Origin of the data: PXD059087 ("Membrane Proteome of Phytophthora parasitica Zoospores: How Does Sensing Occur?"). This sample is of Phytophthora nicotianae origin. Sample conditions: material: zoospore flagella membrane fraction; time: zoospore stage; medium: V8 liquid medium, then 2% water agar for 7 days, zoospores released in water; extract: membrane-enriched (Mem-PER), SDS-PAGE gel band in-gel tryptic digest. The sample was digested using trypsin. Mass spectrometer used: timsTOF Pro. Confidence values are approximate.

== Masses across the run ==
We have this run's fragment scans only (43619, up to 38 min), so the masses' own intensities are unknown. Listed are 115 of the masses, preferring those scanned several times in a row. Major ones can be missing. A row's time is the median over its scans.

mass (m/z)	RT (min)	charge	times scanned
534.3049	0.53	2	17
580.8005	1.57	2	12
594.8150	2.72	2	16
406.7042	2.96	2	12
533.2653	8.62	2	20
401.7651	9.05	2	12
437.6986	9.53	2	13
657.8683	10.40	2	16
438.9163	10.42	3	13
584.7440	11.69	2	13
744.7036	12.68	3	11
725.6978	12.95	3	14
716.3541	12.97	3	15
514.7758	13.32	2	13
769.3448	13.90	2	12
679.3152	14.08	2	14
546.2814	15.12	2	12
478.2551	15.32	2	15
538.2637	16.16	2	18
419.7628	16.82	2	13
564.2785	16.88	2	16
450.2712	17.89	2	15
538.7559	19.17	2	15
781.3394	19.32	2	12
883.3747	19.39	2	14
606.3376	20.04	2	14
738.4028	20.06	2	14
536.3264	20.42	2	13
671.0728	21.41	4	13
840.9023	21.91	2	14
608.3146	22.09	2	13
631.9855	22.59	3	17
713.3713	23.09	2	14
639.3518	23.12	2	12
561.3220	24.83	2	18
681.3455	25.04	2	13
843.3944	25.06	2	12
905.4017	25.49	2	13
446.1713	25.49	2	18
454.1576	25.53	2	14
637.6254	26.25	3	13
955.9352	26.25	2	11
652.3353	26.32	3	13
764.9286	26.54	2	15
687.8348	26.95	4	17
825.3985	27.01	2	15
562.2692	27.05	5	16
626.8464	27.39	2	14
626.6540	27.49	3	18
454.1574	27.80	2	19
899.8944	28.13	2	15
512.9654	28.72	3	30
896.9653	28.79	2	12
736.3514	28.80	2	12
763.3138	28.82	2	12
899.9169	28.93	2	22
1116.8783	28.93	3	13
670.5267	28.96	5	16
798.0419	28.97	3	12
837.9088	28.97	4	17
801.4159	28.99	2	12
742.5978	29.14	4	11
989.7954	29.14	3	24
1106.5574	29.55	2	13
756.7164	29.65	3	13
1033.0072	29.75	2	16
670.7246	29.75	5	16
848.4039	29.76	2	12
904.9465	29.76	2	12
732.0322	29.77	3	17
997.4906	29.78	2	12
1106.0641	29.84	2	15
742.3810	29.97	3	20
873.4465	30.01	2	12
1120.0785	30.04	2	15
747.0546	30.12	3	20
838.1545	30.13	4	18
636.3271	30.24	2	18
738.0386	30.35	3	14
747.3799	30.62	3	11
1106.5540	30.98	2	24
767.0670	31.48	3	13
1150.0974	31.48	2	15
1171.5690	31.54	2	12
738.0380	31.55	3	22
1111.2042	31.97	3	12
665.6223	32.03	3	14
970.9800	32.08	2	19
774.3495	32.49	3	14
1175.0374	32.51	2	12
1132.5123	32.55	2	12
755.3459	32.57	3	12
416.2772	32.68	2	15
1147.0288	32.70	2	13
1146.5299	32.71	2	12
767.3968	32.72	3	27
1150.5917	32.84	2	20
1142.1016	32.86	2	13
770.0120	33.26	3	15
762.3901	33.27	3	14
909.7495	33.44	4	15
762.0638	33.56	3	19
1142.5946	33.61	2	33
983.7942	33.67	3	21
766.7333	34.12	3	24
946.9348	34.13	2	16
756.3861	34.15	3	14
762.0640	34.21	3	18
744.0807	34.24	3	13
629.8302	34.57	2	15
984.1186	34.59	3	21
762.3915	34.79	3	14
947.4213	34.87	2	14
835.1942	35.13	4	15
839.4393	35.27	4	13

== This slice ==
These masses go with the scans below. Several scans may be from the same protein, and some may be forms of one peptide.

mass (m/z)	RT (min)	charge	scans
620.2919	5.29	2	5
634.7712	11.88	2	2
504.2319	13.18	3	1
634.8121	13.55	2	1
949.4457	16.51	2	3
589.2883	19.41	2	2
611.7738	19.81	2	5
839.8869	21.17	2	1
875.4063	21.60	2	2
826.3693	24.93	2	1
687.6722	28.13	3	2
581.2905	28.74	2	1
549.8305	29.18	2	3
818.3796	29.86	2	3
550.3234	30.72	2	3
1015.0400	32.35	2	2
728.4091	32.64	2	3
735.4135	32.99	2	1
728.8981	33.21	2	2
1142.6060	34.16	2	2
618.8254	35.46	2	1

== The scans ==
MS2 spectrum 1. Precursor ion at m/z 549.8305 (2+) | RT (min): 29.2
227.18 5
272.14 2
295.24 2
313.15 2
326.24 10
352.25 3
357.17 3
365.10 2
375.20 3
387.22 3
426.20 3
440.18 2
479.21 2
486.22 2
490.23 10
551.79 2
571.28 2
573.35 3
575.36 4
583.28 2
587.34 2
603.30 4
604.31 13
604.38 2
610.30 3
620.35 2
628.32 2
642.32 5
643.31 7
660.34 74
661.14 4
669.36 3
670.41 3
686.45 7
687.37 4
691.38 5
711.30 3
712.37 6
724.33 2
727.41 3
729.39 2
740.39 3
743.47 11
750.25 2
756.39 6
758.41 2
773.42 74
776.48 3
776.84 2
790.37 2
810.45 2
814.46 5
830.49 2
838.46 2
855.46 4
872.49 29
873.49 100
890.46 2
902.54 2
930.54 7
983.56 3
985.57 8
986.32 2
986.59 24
Labelled peaks: y(4) (375.20), y(5) +D (490.23), y(6) +L (603.30), y(7) +G (660.34), y(8) +L (773.42), y(8) 2+ (387.22), y(9) +V (872.49), y(10) +L (985.57), b(2) +IL (227.18), b(3) +V (326.24), y(7)-H2O (642.32), y(7)-NH3 (643.31), y(8)-NH3 (756.39), y(9)-NH3 (855.46)
Shortlist:
1. ILVLGLDNGGK (secure)

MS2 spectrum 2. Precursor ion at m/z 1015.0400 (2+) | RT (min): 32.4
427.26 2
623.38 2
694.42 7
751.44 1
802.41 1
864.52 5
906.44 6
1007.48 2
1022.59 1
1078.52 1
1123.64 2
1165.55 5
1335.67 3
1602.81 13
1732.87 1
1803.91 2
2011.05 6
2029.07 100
Labelled peaks: y(7) (906.44), y(8) +T (1007.48), y(9) +A (1078.52), y(10) +S (1165.55), y(12) +GI (1335.67), y(15) +PVA (1602.81), b(4) (427.26), b(6) +PV (623.38), b(7) +A (694.42), b(8) +G (751.44), b(9) +I (864.52), b(11) +SA (1022.59), b(12) +T (1123.64), precursor (2029.07)
Shortlist:
1. LLAEPVAGISATPYEDNLR (probable)

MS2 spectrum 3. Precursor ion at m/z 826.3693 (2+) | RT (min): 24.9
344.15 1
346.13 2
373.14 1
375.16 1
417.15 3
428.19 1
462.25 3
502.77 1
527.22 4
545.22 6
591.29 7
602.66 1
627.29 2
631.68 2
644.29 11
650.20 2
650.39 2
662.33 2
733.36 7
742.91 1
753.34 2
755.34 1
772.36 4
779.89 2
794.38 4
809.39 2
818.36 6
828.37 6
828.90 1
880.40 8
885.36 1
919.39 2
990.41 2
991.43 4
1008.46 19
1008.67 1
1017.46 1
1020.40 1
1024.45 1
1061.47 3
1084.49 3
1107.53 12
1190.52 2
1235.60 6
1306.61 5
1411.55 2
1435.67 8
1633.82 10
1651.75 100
Labelled peaks: y(3) +WTR (462.25), y(4) +E (591.29), y(5) +A (662.33), y(6) +A (733.36), y(7) +M[Oxidation] (880.40), y(8) +Q (1008.46), y(9) +V (1107.53), y(11) +GA (1235.60), y(12) +A (1306.61), y(13) +E (1435.67), b(6) (545.22), b(7) +V (644.29), b(8) +Q (772.36), b(9) +M[Oxidation] (919.39), b(10) +A (990.41), b(11) +A (1061.47), b(12) +E (1190.52), y(8)-NH3 (991.43), b(6)-H2O (527.22), b(8)-NH3 (755.34), precursor-CH4SO 2+ (794.38), precursor (1651.75), int(DEAG) (373.14)
Shortlist:
1. TDEAGAVQM[Oxidation]AAEWTR (secure)

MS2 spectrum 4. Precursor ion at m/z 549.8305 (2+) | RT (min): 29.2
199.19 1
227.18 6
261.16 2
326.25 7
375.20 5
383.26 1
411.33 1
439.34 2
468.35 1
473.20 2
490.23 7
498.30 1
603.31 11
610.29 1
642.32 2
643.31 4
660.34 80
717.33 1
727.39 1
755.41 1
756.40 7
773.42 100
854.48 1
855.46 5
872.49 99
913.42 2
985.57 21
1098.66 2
Same precursor as scan 1 and at about the same time. Recurring here: that scan's b(3), y(4), y(5), y(6), y(7), y(8), y(9) and y(10).
Labelled peaks: y(3) +GGK (261.16), y(4) +N (375.20), y(5) +D (490.23), y(6) +L (603.31), y(7) +G (660.34), y(8) +L (773.42), y(9) +V (872.49), y(10) +L (985.57), b(2) +IL (227.18), b(3) +V (326.25), y(5)-NH3 (473.20), y(7)-H2O (642.32), y(7)-NH3 (643.31), y(8)-H2O (755.41), y(8)-NH3 (756.40), y(9)-H2O (854.48), y(9)-NH3 (855.46), precursor (1098.66)
Shortlist:
1. ILVLGLDNGGK (secure)

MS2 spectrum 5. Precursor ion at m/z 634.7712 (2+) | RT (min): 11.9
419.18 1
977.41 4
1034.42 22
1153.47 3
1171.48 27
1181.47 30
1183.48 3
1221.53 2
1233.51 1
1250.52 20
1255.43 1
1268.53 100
Labelled peaks: y(7) (977.41), y(8) +G (1034.42), y(9) +H (1171.48), y(3)-NH3 (419.18), y(9)-H2O (1153.47), precursor (1268.53)
Shortlist:
1. PHGSC[Carbamidomethyl]FFC[Carbamidomethyl]TR (probable)

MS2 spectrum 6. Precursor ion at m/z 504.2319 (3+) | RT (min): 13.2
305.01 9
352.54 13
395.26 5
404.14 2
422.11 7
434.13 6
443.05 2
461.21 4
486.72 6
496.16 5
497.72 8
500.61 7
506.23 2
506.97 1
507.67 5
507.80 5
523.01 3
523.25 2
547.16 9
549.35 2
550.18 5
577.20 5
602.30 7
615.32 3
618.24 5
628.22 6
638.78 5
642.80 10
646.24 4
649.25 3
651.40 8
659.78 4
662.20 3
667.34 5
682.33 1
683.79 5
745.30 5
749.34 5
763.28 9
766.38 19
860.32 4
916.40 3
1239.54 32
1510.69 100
Labelled peaks: y(4) (523.25), y(6) +DK (766.38), b(4) (547.16), b(5) +V (646.24), b(6) +V (745.30), b(7) +D (860.32), y(4)-NH3 (506.23), y(6)-NH3 (749.34), b(5)-H2O (628.22), a(3) (404.14), a(5) (618.24)
Shortlist:
1. C[Pyro-carbamidomethyl]KC[Carbamidomethyl]DVVDKNFDK (favoured)

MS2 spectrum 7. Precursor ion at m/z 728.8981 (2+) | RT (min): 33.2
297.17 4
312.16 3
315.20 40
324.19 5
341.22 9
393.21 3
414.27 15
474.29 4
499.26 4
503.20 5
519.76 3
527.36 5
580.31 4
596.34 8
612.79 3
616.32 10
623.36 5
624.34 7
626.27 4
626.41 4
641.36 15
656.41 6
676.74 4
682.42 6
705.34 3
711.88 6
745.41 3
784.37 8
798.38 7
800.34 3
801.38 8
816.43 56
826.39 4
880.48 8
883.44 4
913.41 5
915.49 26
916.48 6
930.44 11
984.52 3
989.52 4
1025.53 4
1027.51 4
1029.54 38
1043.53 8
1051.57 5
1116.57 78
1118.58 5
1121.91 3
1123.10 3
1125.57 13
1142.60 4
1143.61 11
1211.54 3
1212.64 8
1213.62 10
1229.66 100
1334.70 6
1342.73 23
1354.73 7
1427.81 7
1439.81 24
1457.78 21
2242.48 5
Labelled peaks: y(3) +PAK (315.20), y(4) +V (414.27), y(5) +L (527.36), y(6) +Q[Deamidated] (656.41), y(7) +C[Carbamidomethyl] (816.43), y(8) +V (915.49), y(9) +N (1029.54), y(10) +S (1116.57), y(11) +L (1229.66), y(12) +I (1342.73), b(3) +NIL (341.22), b(6) +SNV (641.36), b(7) +C[Carbamidomethyl] (801.38), b(8) +Q[Deamidated] (930.44), b(9) +L (1043.53), b(10) +V (1142.60), y(11)-NH3 (1212.64), b(3)-NH3 (324.19), b(6)-H2O (623.36), b(6)-NH3 (624.34), b(7)-NH3 (784.37), b(8)-NH3 (913.41), b(9)-H2O (1025.53), b(10)-NH3 (1125.57)
Shortlist:
1. NILSNVC[Carbamidomethyl]Q[Deamidated]LVPAK (secure)

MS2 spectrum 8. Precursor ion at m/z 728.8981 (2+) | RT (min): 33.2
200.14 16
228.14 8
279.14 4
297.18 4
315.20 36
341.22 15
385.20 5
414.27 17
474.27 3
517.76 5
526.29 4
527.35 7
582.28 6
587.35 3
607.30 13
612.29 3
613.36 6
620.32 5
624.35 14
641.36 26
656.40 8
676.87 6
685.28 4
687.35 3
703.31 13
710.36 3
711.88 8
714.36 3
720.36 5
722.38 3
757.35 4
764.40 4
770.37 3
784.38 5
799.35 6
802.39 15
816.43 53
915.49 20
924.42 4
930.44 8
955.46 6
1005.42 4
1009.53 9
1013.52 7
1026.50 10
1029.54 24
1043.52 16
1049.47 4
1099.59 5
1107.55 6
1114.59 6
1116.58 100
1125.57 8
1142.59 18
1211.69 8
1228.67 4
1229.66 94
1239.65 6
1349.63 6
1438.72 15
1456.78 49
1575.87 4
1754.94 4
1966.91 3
Same precursor as scan 7 and at about the same time. Recurring here: scan 7's y(3), y(4), y(6), y(7), y(8), y(9), y(10) and y(11).
Labelled peaks: y(3) +PAK (315.20), y(4) +V (414.27), y(5) +L (527.35), y(6) +Q[Deamidated] (656.40), y(7) +C[Carbamidomethyl] (816.43), y(8) +V (915.49), y(9) +N (1029.54), y(10) +S (1116.58), y(11) +L (1229.66), b(3) +NIL (341.22), b(6) +SNV (641.36), b(8) +C[Carbamidomethyl]Q[Deamidated] (930.44), b(9) +L (1043.52), b(10) +V (1142.59), b(11) +P (1239.65), b(9)-NH3 (1026.50), b(10)-NH3 (1125.57), a(10) (1114.59), precursor (1456.78)
Shortlist:
1. NILSNVC[Carbamidomethyl]Q[Deamidated]LVPAK (secure)

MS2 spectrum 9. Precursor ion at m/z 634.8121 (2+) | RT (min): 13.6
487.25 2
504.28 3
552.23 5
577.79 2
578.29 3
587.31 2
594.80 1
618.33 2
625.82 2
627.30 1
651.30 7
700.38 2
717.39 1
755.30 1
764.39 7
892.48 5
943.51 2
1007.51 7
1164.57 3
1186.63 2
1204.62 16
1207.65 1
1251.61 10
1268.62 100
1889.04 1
Labelled peaks: y(4) (552.23), y(5) +V (651.30), y(6) +I (764.39), y(7) +K (892.48), y(8) +D (1007.51), y(9) 2+ +F (577.79), b(5) (618.33), b(6) +V (717.39), y(5)-CH4SO (587.31), y(8)-CH4SO (943.51), b(6)-NH3 (700.38), precursor (1268.62)
Shortlist:
1. NFDKIVEM[Oxidation]EK (secure)

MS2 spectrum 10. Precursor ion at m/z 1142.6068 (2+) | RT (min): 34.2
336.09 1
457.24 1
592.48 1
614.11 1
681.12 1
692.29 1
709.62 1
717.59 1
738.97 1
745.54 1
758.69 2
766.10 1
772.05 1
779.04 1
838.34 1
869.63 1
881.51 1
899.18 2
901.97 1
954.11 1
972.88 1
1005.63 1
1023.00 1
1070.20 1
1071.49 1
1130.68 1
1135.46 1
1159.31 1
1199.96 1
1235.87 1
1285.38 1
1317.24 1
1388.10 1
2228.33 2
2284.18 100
Labelled peaks: -
Shortlist: none found

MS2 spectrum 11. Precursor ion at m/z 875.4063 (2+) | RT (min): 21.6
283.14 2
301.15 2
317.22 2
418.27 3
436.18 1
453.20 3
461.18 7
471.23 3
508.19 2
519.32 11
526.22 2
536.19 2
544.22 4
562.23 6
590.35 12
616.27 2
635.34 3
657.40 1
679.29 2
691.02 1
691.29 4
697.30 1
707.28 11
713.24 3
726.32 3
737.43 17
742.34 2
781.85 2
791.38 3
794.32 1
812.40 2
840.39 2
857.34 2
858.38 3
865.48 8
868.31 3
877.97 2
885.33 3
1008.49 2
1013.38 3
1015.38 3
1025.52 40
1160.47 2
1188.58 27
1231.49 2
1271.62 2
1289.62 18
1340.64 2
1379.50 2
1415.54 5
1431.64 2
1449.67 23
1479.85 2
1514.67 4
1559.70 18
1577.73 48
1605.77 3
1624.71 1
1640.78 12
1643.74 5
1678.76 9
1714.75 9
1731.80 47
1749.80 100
Labelled peaks: y(3) +VAK (317.22), y(4) +T (418.27), y(5) +T (519.32), y(6) +A (590.35), y(7) +F (737.43), y(8) +Q (865.48), y(9) +C[Carbamidomethyl] (1025.52), y(10) +Y (1188.58), y(11) +T (1289.62), y(12) +C[Carbamidomethyl] (1449.67), y(13) +Q (1577.73), y(14) +T (1678.76), b(3) +ATQ (301.15), b(4) +C[Carbamidomethyl] (461.18), b(5) +T (562.23), b(7) +YC[Carbamidomethyl] (885.33), b(8) +Q (1013.38), b(9) +F (1160.47), b(10) +A (1231.49), y(9)-NH3 (1008.49), y(11)-H2O (1271.62), y(12)-H2O (1431.64), y(13)-H2O (1559.70), b(3)-H2O (283.14), b(5)-H2O (544.22), b(6)-H2O (707.28), b(7)-NH3 (868.31), b(13)-H2O (1514.67), precursor (1749.80)
Shortlist:
1. ATQC[Carbamidomethyl]TYC[Carbamidomethyl]QFATTVAK (secure)

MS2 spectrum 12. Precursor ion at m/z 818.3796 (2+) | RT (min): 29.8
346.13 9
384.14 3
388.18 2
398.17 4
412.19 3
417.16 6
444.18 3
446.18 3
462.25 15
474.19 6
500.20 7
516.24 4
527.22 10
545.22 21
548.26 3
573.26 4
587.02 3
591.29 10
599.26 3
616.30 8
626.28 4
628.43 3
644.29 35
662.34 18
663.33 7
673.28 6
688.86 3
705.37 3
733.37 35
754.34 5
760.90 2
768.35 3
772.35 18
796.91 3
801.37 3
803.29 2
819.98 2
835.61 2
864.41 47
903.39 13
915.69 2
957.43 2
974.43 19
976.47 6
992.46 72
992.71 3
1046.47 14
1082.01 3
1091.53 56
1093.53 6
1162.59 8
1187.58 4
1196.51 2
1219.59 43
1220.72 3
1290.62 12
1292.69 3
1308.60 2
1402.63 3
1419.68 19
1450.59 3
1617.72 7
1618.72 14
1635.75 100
Compared with scan 3, the neutral mass is about 15.98 Da lighter. Recurring here: scan 3's b(6), b(7), b(8), y(3), y(4) and y(6). Shifted by that mass: that scan's b(9) to 903.39, b(10) to 974.43, y(7) to 864.41, y(8) to 992.46, y(9) to 1091.53.
Labelled peaks: y(3) +WTR (462.25), y(4) +E (591.29), y(6) +AA (733.37), y(7) +M (864.41), y(8) +Q (992.46), y(9) +V (1091.53), y(11) +GA (1219.59), y(12) +A (1290.62), y(13) +E (1419.68), b(3) +TDE (346.13), b(4) +A (417.16), b(5) +G (474.19), b(6) +A (545.22), b(7) +V (644.29), b(8) +Q (772.35), b(9) +M (903.39), b(10) +A (974.43), y(13)-NH3 (1402.63), b(7)-H2O (626.28), b(8)-H2O (754.34), a(7) (616.30), precursor (1635.75)
Shortlist:
1. TDEAGAVQMAAEWTR (secure)

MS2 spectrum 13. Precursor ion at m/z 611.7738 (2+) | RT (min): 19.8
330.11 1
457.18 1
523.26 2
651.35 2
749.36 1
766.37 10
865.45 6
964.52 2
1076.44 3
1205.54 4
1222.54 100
Labelled peaks: y(4) (523.26), y(5) +K (651.35), y(6) +D (766.37), y(7) +V (865.45), y(8) +V (964.52), b(4) (457.18), b(9) (1076.44), a(3) (330.11), precursor (1222.54)
Shortlist:
1. C[Pyro-carbamidomethyl]DVVDKNFDK (favoured)

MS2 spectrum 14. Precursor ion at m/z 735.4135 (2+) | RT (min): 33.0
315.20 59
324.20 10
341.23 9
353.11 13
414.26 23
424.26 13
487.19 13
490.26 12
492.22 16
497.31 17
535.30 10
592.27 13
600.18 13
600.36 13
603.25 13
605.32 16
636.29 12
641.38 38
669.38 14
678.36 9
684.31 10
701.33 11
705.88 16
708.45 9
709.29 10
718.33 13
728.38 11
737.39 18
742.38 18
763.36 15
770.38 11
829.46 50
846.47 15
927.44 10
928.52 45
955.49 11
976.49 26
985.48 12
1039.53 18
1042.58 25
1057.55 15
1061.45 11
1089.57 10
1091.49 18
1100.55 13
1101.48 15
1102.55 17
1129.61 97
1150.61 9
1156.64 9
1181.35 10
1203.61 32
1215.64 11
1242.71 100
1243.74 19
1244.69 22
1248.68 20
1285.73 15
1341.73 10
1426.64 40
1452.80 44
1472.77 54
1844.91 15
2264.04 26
Relative to scan 7, this peptide measures about 13.03 Da heavier. Recurring here: scan 7's b(3) and y(3). Shifted by that mass: scan 7's y(7) to 829.46, y(8) to 928.52, y(9) to 1042.58, y(10) to 1129.61, y(11) to 1242.71.
Labelled peaks: y(3) +PAK (315.20), y(7) (829.46), y(8) +V (928.52), y(9) +N (1042.58), y(10) +S (1129.61), y(11) +L (1242.71), b(3) +NIL (341.23), y(12)-H2O 2+ (669.38), b(9)-NH3 (1039.53)
Shortlist:
1. NILSNVC[Propionamide]QLVPAK (uncertain)

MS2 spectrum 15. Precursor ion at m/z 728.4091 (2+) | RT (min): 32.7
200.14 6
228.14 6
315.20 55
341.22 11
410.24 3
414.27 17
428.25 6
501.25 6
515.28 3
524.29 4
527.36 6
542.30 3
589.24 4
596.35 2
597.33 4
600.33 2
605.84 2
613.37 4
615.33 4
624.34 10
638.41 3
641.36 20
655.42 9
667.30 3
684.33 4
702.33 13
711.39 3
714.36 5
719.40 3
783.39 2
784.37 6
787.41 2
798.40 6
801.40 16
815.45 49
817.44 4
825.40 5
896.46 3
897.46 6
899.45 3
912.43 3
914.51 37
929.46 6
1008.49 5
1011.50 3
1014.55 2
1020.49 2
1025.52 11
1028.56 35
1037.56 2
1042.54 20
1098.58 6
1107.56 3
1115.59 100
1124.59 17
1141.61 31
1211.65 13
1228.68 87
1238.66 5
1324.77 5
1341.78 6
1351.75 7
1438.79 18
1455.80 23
Relative to scan 7, this peptide measures about 0.98 Da lighter. Shared peaks include that scan's b(3), b(6), b(7), y(3), y(4) and y(5). Shifted by that mass: scan 7's b(8) to 929.46, b(9) to 1042.54, b(10) to 1141.61, y(6) to 655.42, y(7) to 815.45.
Labelled peaks: y(3) +PAK (315.20), y(4) +V (414.27), y(5) +L (527.36), y(6) +Q (655.42), y(7) +C[Carbamidomethyl] (815.45), y(8) +V (914.51), y(9) +N (1028.56), y(10) +S (1115.59), y(11) +L (1228.68), b(2) +NI (228.14), b(3) +L (341.22), b(4) +S (428.25), b(5) +N (542.30), b(6) +V (641.36), b(7) +C[Carbamidomethyl] (801.40), b(8) +Q (929.46), b(9) +L (1042.54), b(10) +V (1141.61), b(11) +P (1238.66), y(11)-NH3 (1211.65), y(11)-H2O 2+ (605.84), b(4)-H2O (410.24), b(5)-H2O (524.29), b(6)-NH3 (624.34), b(7)-H2O (783.39), b(7)-NH3 (784.37), b(8)-NH3 (912.43), b(9)-NH3 (1025.52), b(10)-NH3 (1124.59), a(2) (200.14), a(6) (613.37), a(9) (1014.55), precursor-H2O 2+ (719.40), precursor (1455.80), int(VC[Carbamidomethyl]QL) (501.25)
Shortlist:
1. NILSNVC[Carbamidomethyl]QLVPAK (secure)

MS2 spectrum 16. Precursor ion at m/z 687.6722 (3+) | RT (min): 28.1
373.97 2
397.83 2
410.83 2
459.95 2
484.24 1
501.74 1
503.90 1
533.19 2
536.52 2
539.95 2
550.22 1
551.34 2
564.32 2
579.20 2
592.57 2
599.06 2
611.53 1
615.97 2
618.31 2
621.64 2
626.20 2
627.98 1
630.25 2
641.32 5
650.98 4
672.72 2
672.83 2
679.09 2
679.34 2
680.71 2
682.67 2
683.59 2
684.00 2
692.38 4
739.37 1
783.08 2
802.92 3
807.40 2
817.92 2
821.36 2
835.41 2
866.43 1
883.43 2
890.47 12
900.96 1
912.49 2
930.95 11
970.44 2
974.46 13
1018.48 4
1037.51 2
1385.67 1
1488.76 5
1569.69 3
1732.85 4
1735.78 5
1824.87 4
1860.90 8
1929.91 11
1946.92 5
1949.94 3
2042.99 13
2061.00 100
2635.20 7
Labelled peaks: y(5) (564.32), y(6) +Q (692.38), y(8) +PT (890.47), y(9) +M[Oxidation] (1037.51), y(15) 2+ (866.43), y(16) +E (1860.90), y(16) 2+ (930.95), y(17) 2+ +S (974.46), y(12)-NH3 2+ (679.34), y(17)-H2O (1929.91), precursor (2061.00)
Shortlist:
1. LSEEDISHIM[Oxidation]PTQGFNVK (probable)

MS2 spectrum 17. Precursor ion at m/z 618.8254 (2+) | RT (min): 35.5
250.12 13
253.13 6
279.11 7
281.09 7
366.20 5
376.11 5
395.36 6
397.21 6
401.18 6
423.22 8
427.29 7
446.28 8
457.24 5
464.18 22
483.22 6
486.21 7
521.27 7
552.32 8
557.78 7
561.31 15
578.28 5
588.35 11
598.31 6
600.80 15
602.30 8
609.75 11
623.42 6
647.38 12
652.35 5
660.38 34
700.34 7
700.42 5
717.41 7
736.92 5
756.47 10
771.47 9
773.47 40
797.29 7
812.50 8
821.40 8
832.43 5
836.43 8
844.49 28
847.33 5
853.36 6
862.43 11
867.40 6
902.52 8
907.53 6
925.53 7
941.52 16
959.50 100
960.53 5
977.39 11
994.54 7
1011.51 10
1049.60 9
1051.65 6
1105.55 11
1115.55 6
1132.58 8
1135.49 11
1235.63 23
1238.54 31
Labelled peaks: y(3) +WLK (446.28), y(4) +D (561.31), y(5) +V (660.38), y(6) +I (773.47), y(7) +A (844.49), y(8) +D (959.50), b(4) (464.18), y(8)-H2O (941.52), y(9)-NH3 (1105.55), b(3)-NH3 (376.11), a(2) (250.12)
Shortlist:
1. NYDAIVDWLK (probable)

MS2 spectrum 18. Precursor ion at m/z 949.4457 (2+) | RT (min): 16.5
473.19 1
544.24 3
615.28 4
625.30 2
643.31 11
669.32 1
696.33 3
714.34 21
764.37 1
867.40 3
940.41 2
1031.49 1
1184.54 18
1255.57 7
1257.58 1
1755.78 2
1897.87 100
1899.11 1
Labelled peaks: -
Shortlist: not identified

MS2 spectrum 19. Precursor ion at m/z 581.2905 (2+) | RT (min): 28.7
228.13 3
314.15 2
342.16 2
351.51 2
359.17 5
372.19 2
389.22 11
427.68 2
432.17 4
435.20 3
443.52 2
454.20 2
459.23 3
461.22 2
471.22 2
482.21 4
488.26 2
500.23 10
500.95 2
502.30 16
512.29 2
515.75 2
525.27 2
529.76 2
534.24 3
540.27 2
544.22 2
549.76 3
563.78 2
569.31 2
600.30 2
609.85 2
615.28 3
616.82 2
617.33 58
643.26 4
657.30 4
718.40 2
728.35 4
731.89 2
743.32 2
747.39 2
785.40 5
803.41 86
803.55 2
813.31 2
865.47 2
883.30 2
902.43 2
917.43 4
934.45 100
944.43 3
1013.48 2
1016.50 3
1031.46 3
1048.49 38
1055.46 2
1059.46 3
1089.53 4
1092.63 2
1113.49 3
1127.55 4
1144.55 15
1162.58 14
Labelled peaks: y(4) (389.22), y(5) +I (502.30), y(6) +D (617.33), y(7) +W (803.41), y(8) +M (934.45), y(9) +N (1048.49), b(2) +LN (228.13), b(3) +M (359.17), y(4)-NH3 (372.19), y(6)-NH3 (600.30), y(7)-H2O (785.40), y(8)-NH3 (917.43), y(9)-NH3 (1031.46), y(9)-H2O 2+ (515.75), b(5)-NH3 (643.26), int(NMW) (432.17)
Shortlist:
1. LNMWDIGGQK (secure)

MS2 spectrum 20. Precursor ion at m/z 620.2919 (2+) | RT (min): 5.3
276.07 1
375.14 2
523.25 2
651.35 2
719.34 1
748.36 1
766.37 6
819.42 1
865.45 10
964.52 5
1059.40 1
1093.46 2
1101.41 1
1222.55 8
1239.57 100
Labelled peaks: y(4) (523.25), y(5) +K (651.35), y(6) +D (766.37), y(7) +V (865.45), y(8) +V (964.52), b(3) +C[Carbamidomethyl]DV (375.14), b(9) (1093.46), y(6)-H2O (748.36), precursor (1239.57)
Shortlist:
1. C[Carbamidomethyl]DVVDKNFDK (secure)

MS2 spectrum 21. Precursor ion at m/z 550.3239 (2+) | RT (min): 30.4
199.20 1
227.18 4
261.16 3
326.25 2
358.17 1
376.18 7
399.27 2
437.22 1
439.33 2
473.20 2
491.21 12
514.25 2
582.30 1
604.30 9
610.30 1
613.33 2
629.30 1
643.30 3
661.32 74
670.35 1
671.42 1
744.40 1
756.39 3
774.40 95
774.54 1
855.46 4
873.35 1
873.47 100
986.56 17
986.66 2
Against scan 1, this peptide measures about 0.99 Da heavier. The peaks in common include that scan's b(2) and b(3). Moved by the same mass: scan 1's y(4) to 376.18, y(5) to 491.21, y(6) to 604.30, y(7) to 661.32, y(8) to 774.40.
Labelled peaks: y(3) +GGK (261.16), y(4) +N[Deamidated] (376.18), y(5) +D (491.21), y(6) +L (604.30), y(7) +G (661.32), y(8) +L (774.40), y(9) +V (873.47), y(10) +L (986.56), b(2) +IL (227.18), b(3) +V (326.25), b(4) +L (439.33), y(4)-H2O (358.17), y(5)-H2O (473.20), y(7)-H2O (643.30), y(8)-H2O (756.39), y(9)-H2O (855.46)
Shortlist:
1. ILVLGLDN[Deamidated]GGK (secure)

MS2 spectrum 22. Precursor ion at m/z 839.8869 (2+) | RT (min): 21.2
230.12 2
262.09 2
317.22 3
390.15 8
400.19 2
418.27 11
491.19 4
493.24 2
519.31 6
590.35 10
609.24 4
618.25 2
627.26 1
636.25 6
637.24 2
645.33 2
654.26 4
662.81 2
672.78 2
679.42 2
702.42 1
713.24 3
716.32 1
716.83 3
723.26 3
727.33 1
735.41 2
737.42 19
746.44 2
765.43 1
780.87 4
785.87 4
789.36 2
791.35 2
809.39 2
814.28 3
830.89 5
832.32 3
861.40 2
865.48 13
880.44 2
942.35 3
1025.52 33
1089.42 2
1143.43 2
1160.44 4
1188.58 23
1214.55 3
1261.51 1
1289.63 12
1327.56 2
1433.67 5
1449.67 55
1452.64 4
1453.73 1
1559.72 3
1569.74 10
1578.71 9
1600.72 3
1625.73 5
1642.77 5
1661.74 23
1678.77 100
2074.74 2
Relative to scan 11, this peptide measures about 71.04 Da lighter. Shared peaks include scan 11's y(5), y(6), y(7), y(8), y(9), y(10), y(11) and y(12). Shifted by that mass: that scan's b(3) to 230.12 (b(2) here), b(4) to 390.15 (b(3) here), b(5) to 491.19 (b(4) here), b(7) to 814.28 (b(6) here), b(8) to 942.35 (b(7) here).
Labelled peaks: y(3) +VAK (317.22), y(4) +T (418.27), y(5) +T (519.31), y(6) +A (590.35), y(7) +F (737.42), y(8) +Q (865.48), y(9) +C[Carbamidomethyl] (1025.52), y(10) +Y (1188.58), y(11) +T (1289.63), y(12) +C[Carbamidomethyl] (1449.67), y(13) 2+ +Q (789.36), b(2) +TQ (230.12), b(3) +C[Carbamidomethyl] (390.15), b(4) +T (491.19), b(5) +Y (654.26), b(6) +C[Carbamidomethyl] (814.28), b(7) +Q (942.35), b(8) +F (1089.42), b(9) +A (1160.44), b(10) +T (1261.51), y(12)-H2O 2+ (716.32), y(12)-NH3 2+ (716.83), y(13)-H2O (1559.72), b(5)-H2O (636.25), b(5)-NH3 (637.24), b(9)-NH3 (1143.43), precursor-H2O 2+ (830.89), precursor (1678.77)
Shortlist:
1. TQC[Carbamidomethyl]TYC[Carbamidomethyl]QFATTVAK (secure)

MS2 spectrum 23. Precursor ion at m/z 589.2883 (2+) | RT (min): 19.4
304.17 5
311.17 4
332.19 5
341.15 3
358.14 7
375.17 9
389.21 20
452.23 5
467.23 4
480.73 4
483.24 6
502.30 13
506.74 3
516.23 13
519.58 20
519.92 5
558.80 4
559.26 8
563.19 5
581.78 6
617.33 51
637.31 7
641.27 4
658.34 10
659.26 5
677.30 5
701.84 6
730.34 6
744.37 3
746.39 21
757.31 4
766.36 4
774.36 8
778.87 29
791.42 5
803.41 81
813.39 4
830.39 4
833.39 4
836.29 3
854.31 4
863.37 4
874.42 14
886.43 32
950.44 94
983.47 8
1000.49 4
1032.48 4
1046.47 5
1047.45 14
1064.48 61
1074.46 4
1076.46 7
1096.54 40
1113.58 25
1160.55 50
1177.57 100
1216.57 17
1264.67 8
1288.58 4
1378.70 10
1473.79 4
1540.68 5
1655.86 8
Against scan 19, this peptide measures about 16.00 Da heavier. Shared peaks include scan 19's y(4), y(5), y(6) and y(7). Shifted by that mass: scan 19's b(3) to 375.17, y(8) to 950.44, y(9) to 1064.48.
Labelled peaks: y(3) +GQK (332.19), y(4) +G (389.21), y(5) +I (502.30), y(6) +D (617.33), y(7) +W (803.41), y(8) +M[Oxidation] (950.44), y(9) +N (1064.48), b(3) +LNM[Oxidation] (375.17), y(9)-CH4SO (1000.49), y(9)-H2O (1046.47), y(9)-NH3 (1047.45), b(3)-CH4SO (311.17), b(3)-NH3 (358.14), b(5)-NH3 (659.26), precursor (1177.57), int(NM[Oxidation]WD) (563.19)
Shortlist:
1. LNM[Oxidation]WDIGGQK (secure)

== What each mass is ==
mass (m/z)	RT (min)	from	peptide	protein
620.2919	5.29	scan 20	C[Carbamidomethyl]DVVDKNFDK	Proactivator polypeptide (A0A0W8C800)
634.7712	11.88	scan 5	PHGSC[Carbamidomethyl]FFC[Carbamidomethyl]TR	Proactivator polypeptide (A0A0W8C800)
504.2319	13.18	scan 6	C[Pyro-carbamidomethyl]KC[Carbamidomethyl]DVVDKNFDK (uncertain)	Proactivator polypeptide (A0A0W8C800), if the peptide is right
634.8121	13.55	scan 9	NFDKIVEM[Oxidation]EK	Proactivator polypeptide (A0A0W8C800)
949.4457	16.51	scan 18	not assigned	-
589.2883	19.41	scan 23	LNM[Oxidation]WDIGGQK	ADP-ribosylation factor-like protein 3 (W2M668)
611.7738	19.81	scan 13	C[Pyro-carbamidomethyl]DVVDKNFDK (uncertain)	Proactivator polypeptide (A0A0W8C800), if the peptide is right
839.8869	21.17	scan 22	TQC[Carbamidomethyl]TYC[Carbamidomethyl]QFATTVAK	Proactivator polypeptide (A0A0W8C800)
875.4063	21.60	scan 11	ATQC[Carbamidomethyl]TYC[Carbamidomethyl]QFATTVAK	Proactivator polypeptide (A0A0W8C800)
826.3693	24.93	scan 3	TDEAGAVQM[Oxidation]AAEWTR	E2 ubiquitin-conjugating enzyme (W2GI45)
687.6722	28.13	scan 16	LSEEDISHIM[Oxidation]PTQGFNVK	ADP-ribosylation factor-like protein 3 (W2M668)
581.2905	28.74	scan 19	LNMWDIGGQK	ADP-ribosylation factor-like protein 3 (W2M668)
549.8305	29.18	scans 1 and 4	ILVLGLDNGGK	ADP-ribosylation factor-like protein 3 (W2M668)
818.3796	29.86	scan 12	TDEAGAVQMAAEWTR	E2 ubiquitin-conjugating enzyme (W2GI45)
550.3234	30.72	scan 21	ILVLGLDN[Deamidated]GGK	ADP-ribosylation factor-like protein 3 (W2M668)
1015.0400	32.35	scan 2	LLAEPVAGISATPYEDNLR	E2 ubiquitin-conjugating enzyme (W2GI45)
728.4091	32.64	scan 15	NILSNVC[Carbamidomethyl]QLVPAK	Proactivator polypeptide (A0A0W8C800)
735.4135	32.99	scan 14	NILSNVC[Propionamide]QLVPAK (uncertain)	Proactivator polypeptide (A0A0W8C800), if the peptide is right
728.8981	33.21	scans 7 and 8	NILSNVC[Carbamidomethyl]Q[Deamidated]LVPAK	Proactivator polypeptide (A0A0W8C800)
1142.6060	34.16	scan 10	not assigned	-
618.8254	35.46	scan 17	NYDAIVDWLK	Proactivator polypeptide (A0A0W8C800)

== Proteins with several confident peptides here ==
- Scans 1, 4, 16, 19, 21 and 23: 3 peptides of ADP-ribosylation factor-like protein 3 (AM587_10001320, W2M668). These scans cover residues 19-29, 36-53 and 62-71 of its 183 residues.
- Scans 2, 3 and 12: 2 peptides of E2 ubiquitin-conjugating enzyme (L914_11791, W2GI45). These scans cover residues 16-34 and 132-146 of its 149 residues.
- Scans 5, 7, 8, 9, 11, 15, 17, 20 and 22: 7 peptides of Proactivator polypeptide (AM587_10016984, A0A0W8C800). These scans cover residues 237-246, 532-541, 562-574, 577-592 and 638-652 of its 1134 residues. Scans 6, 13 and 14 may belong here too.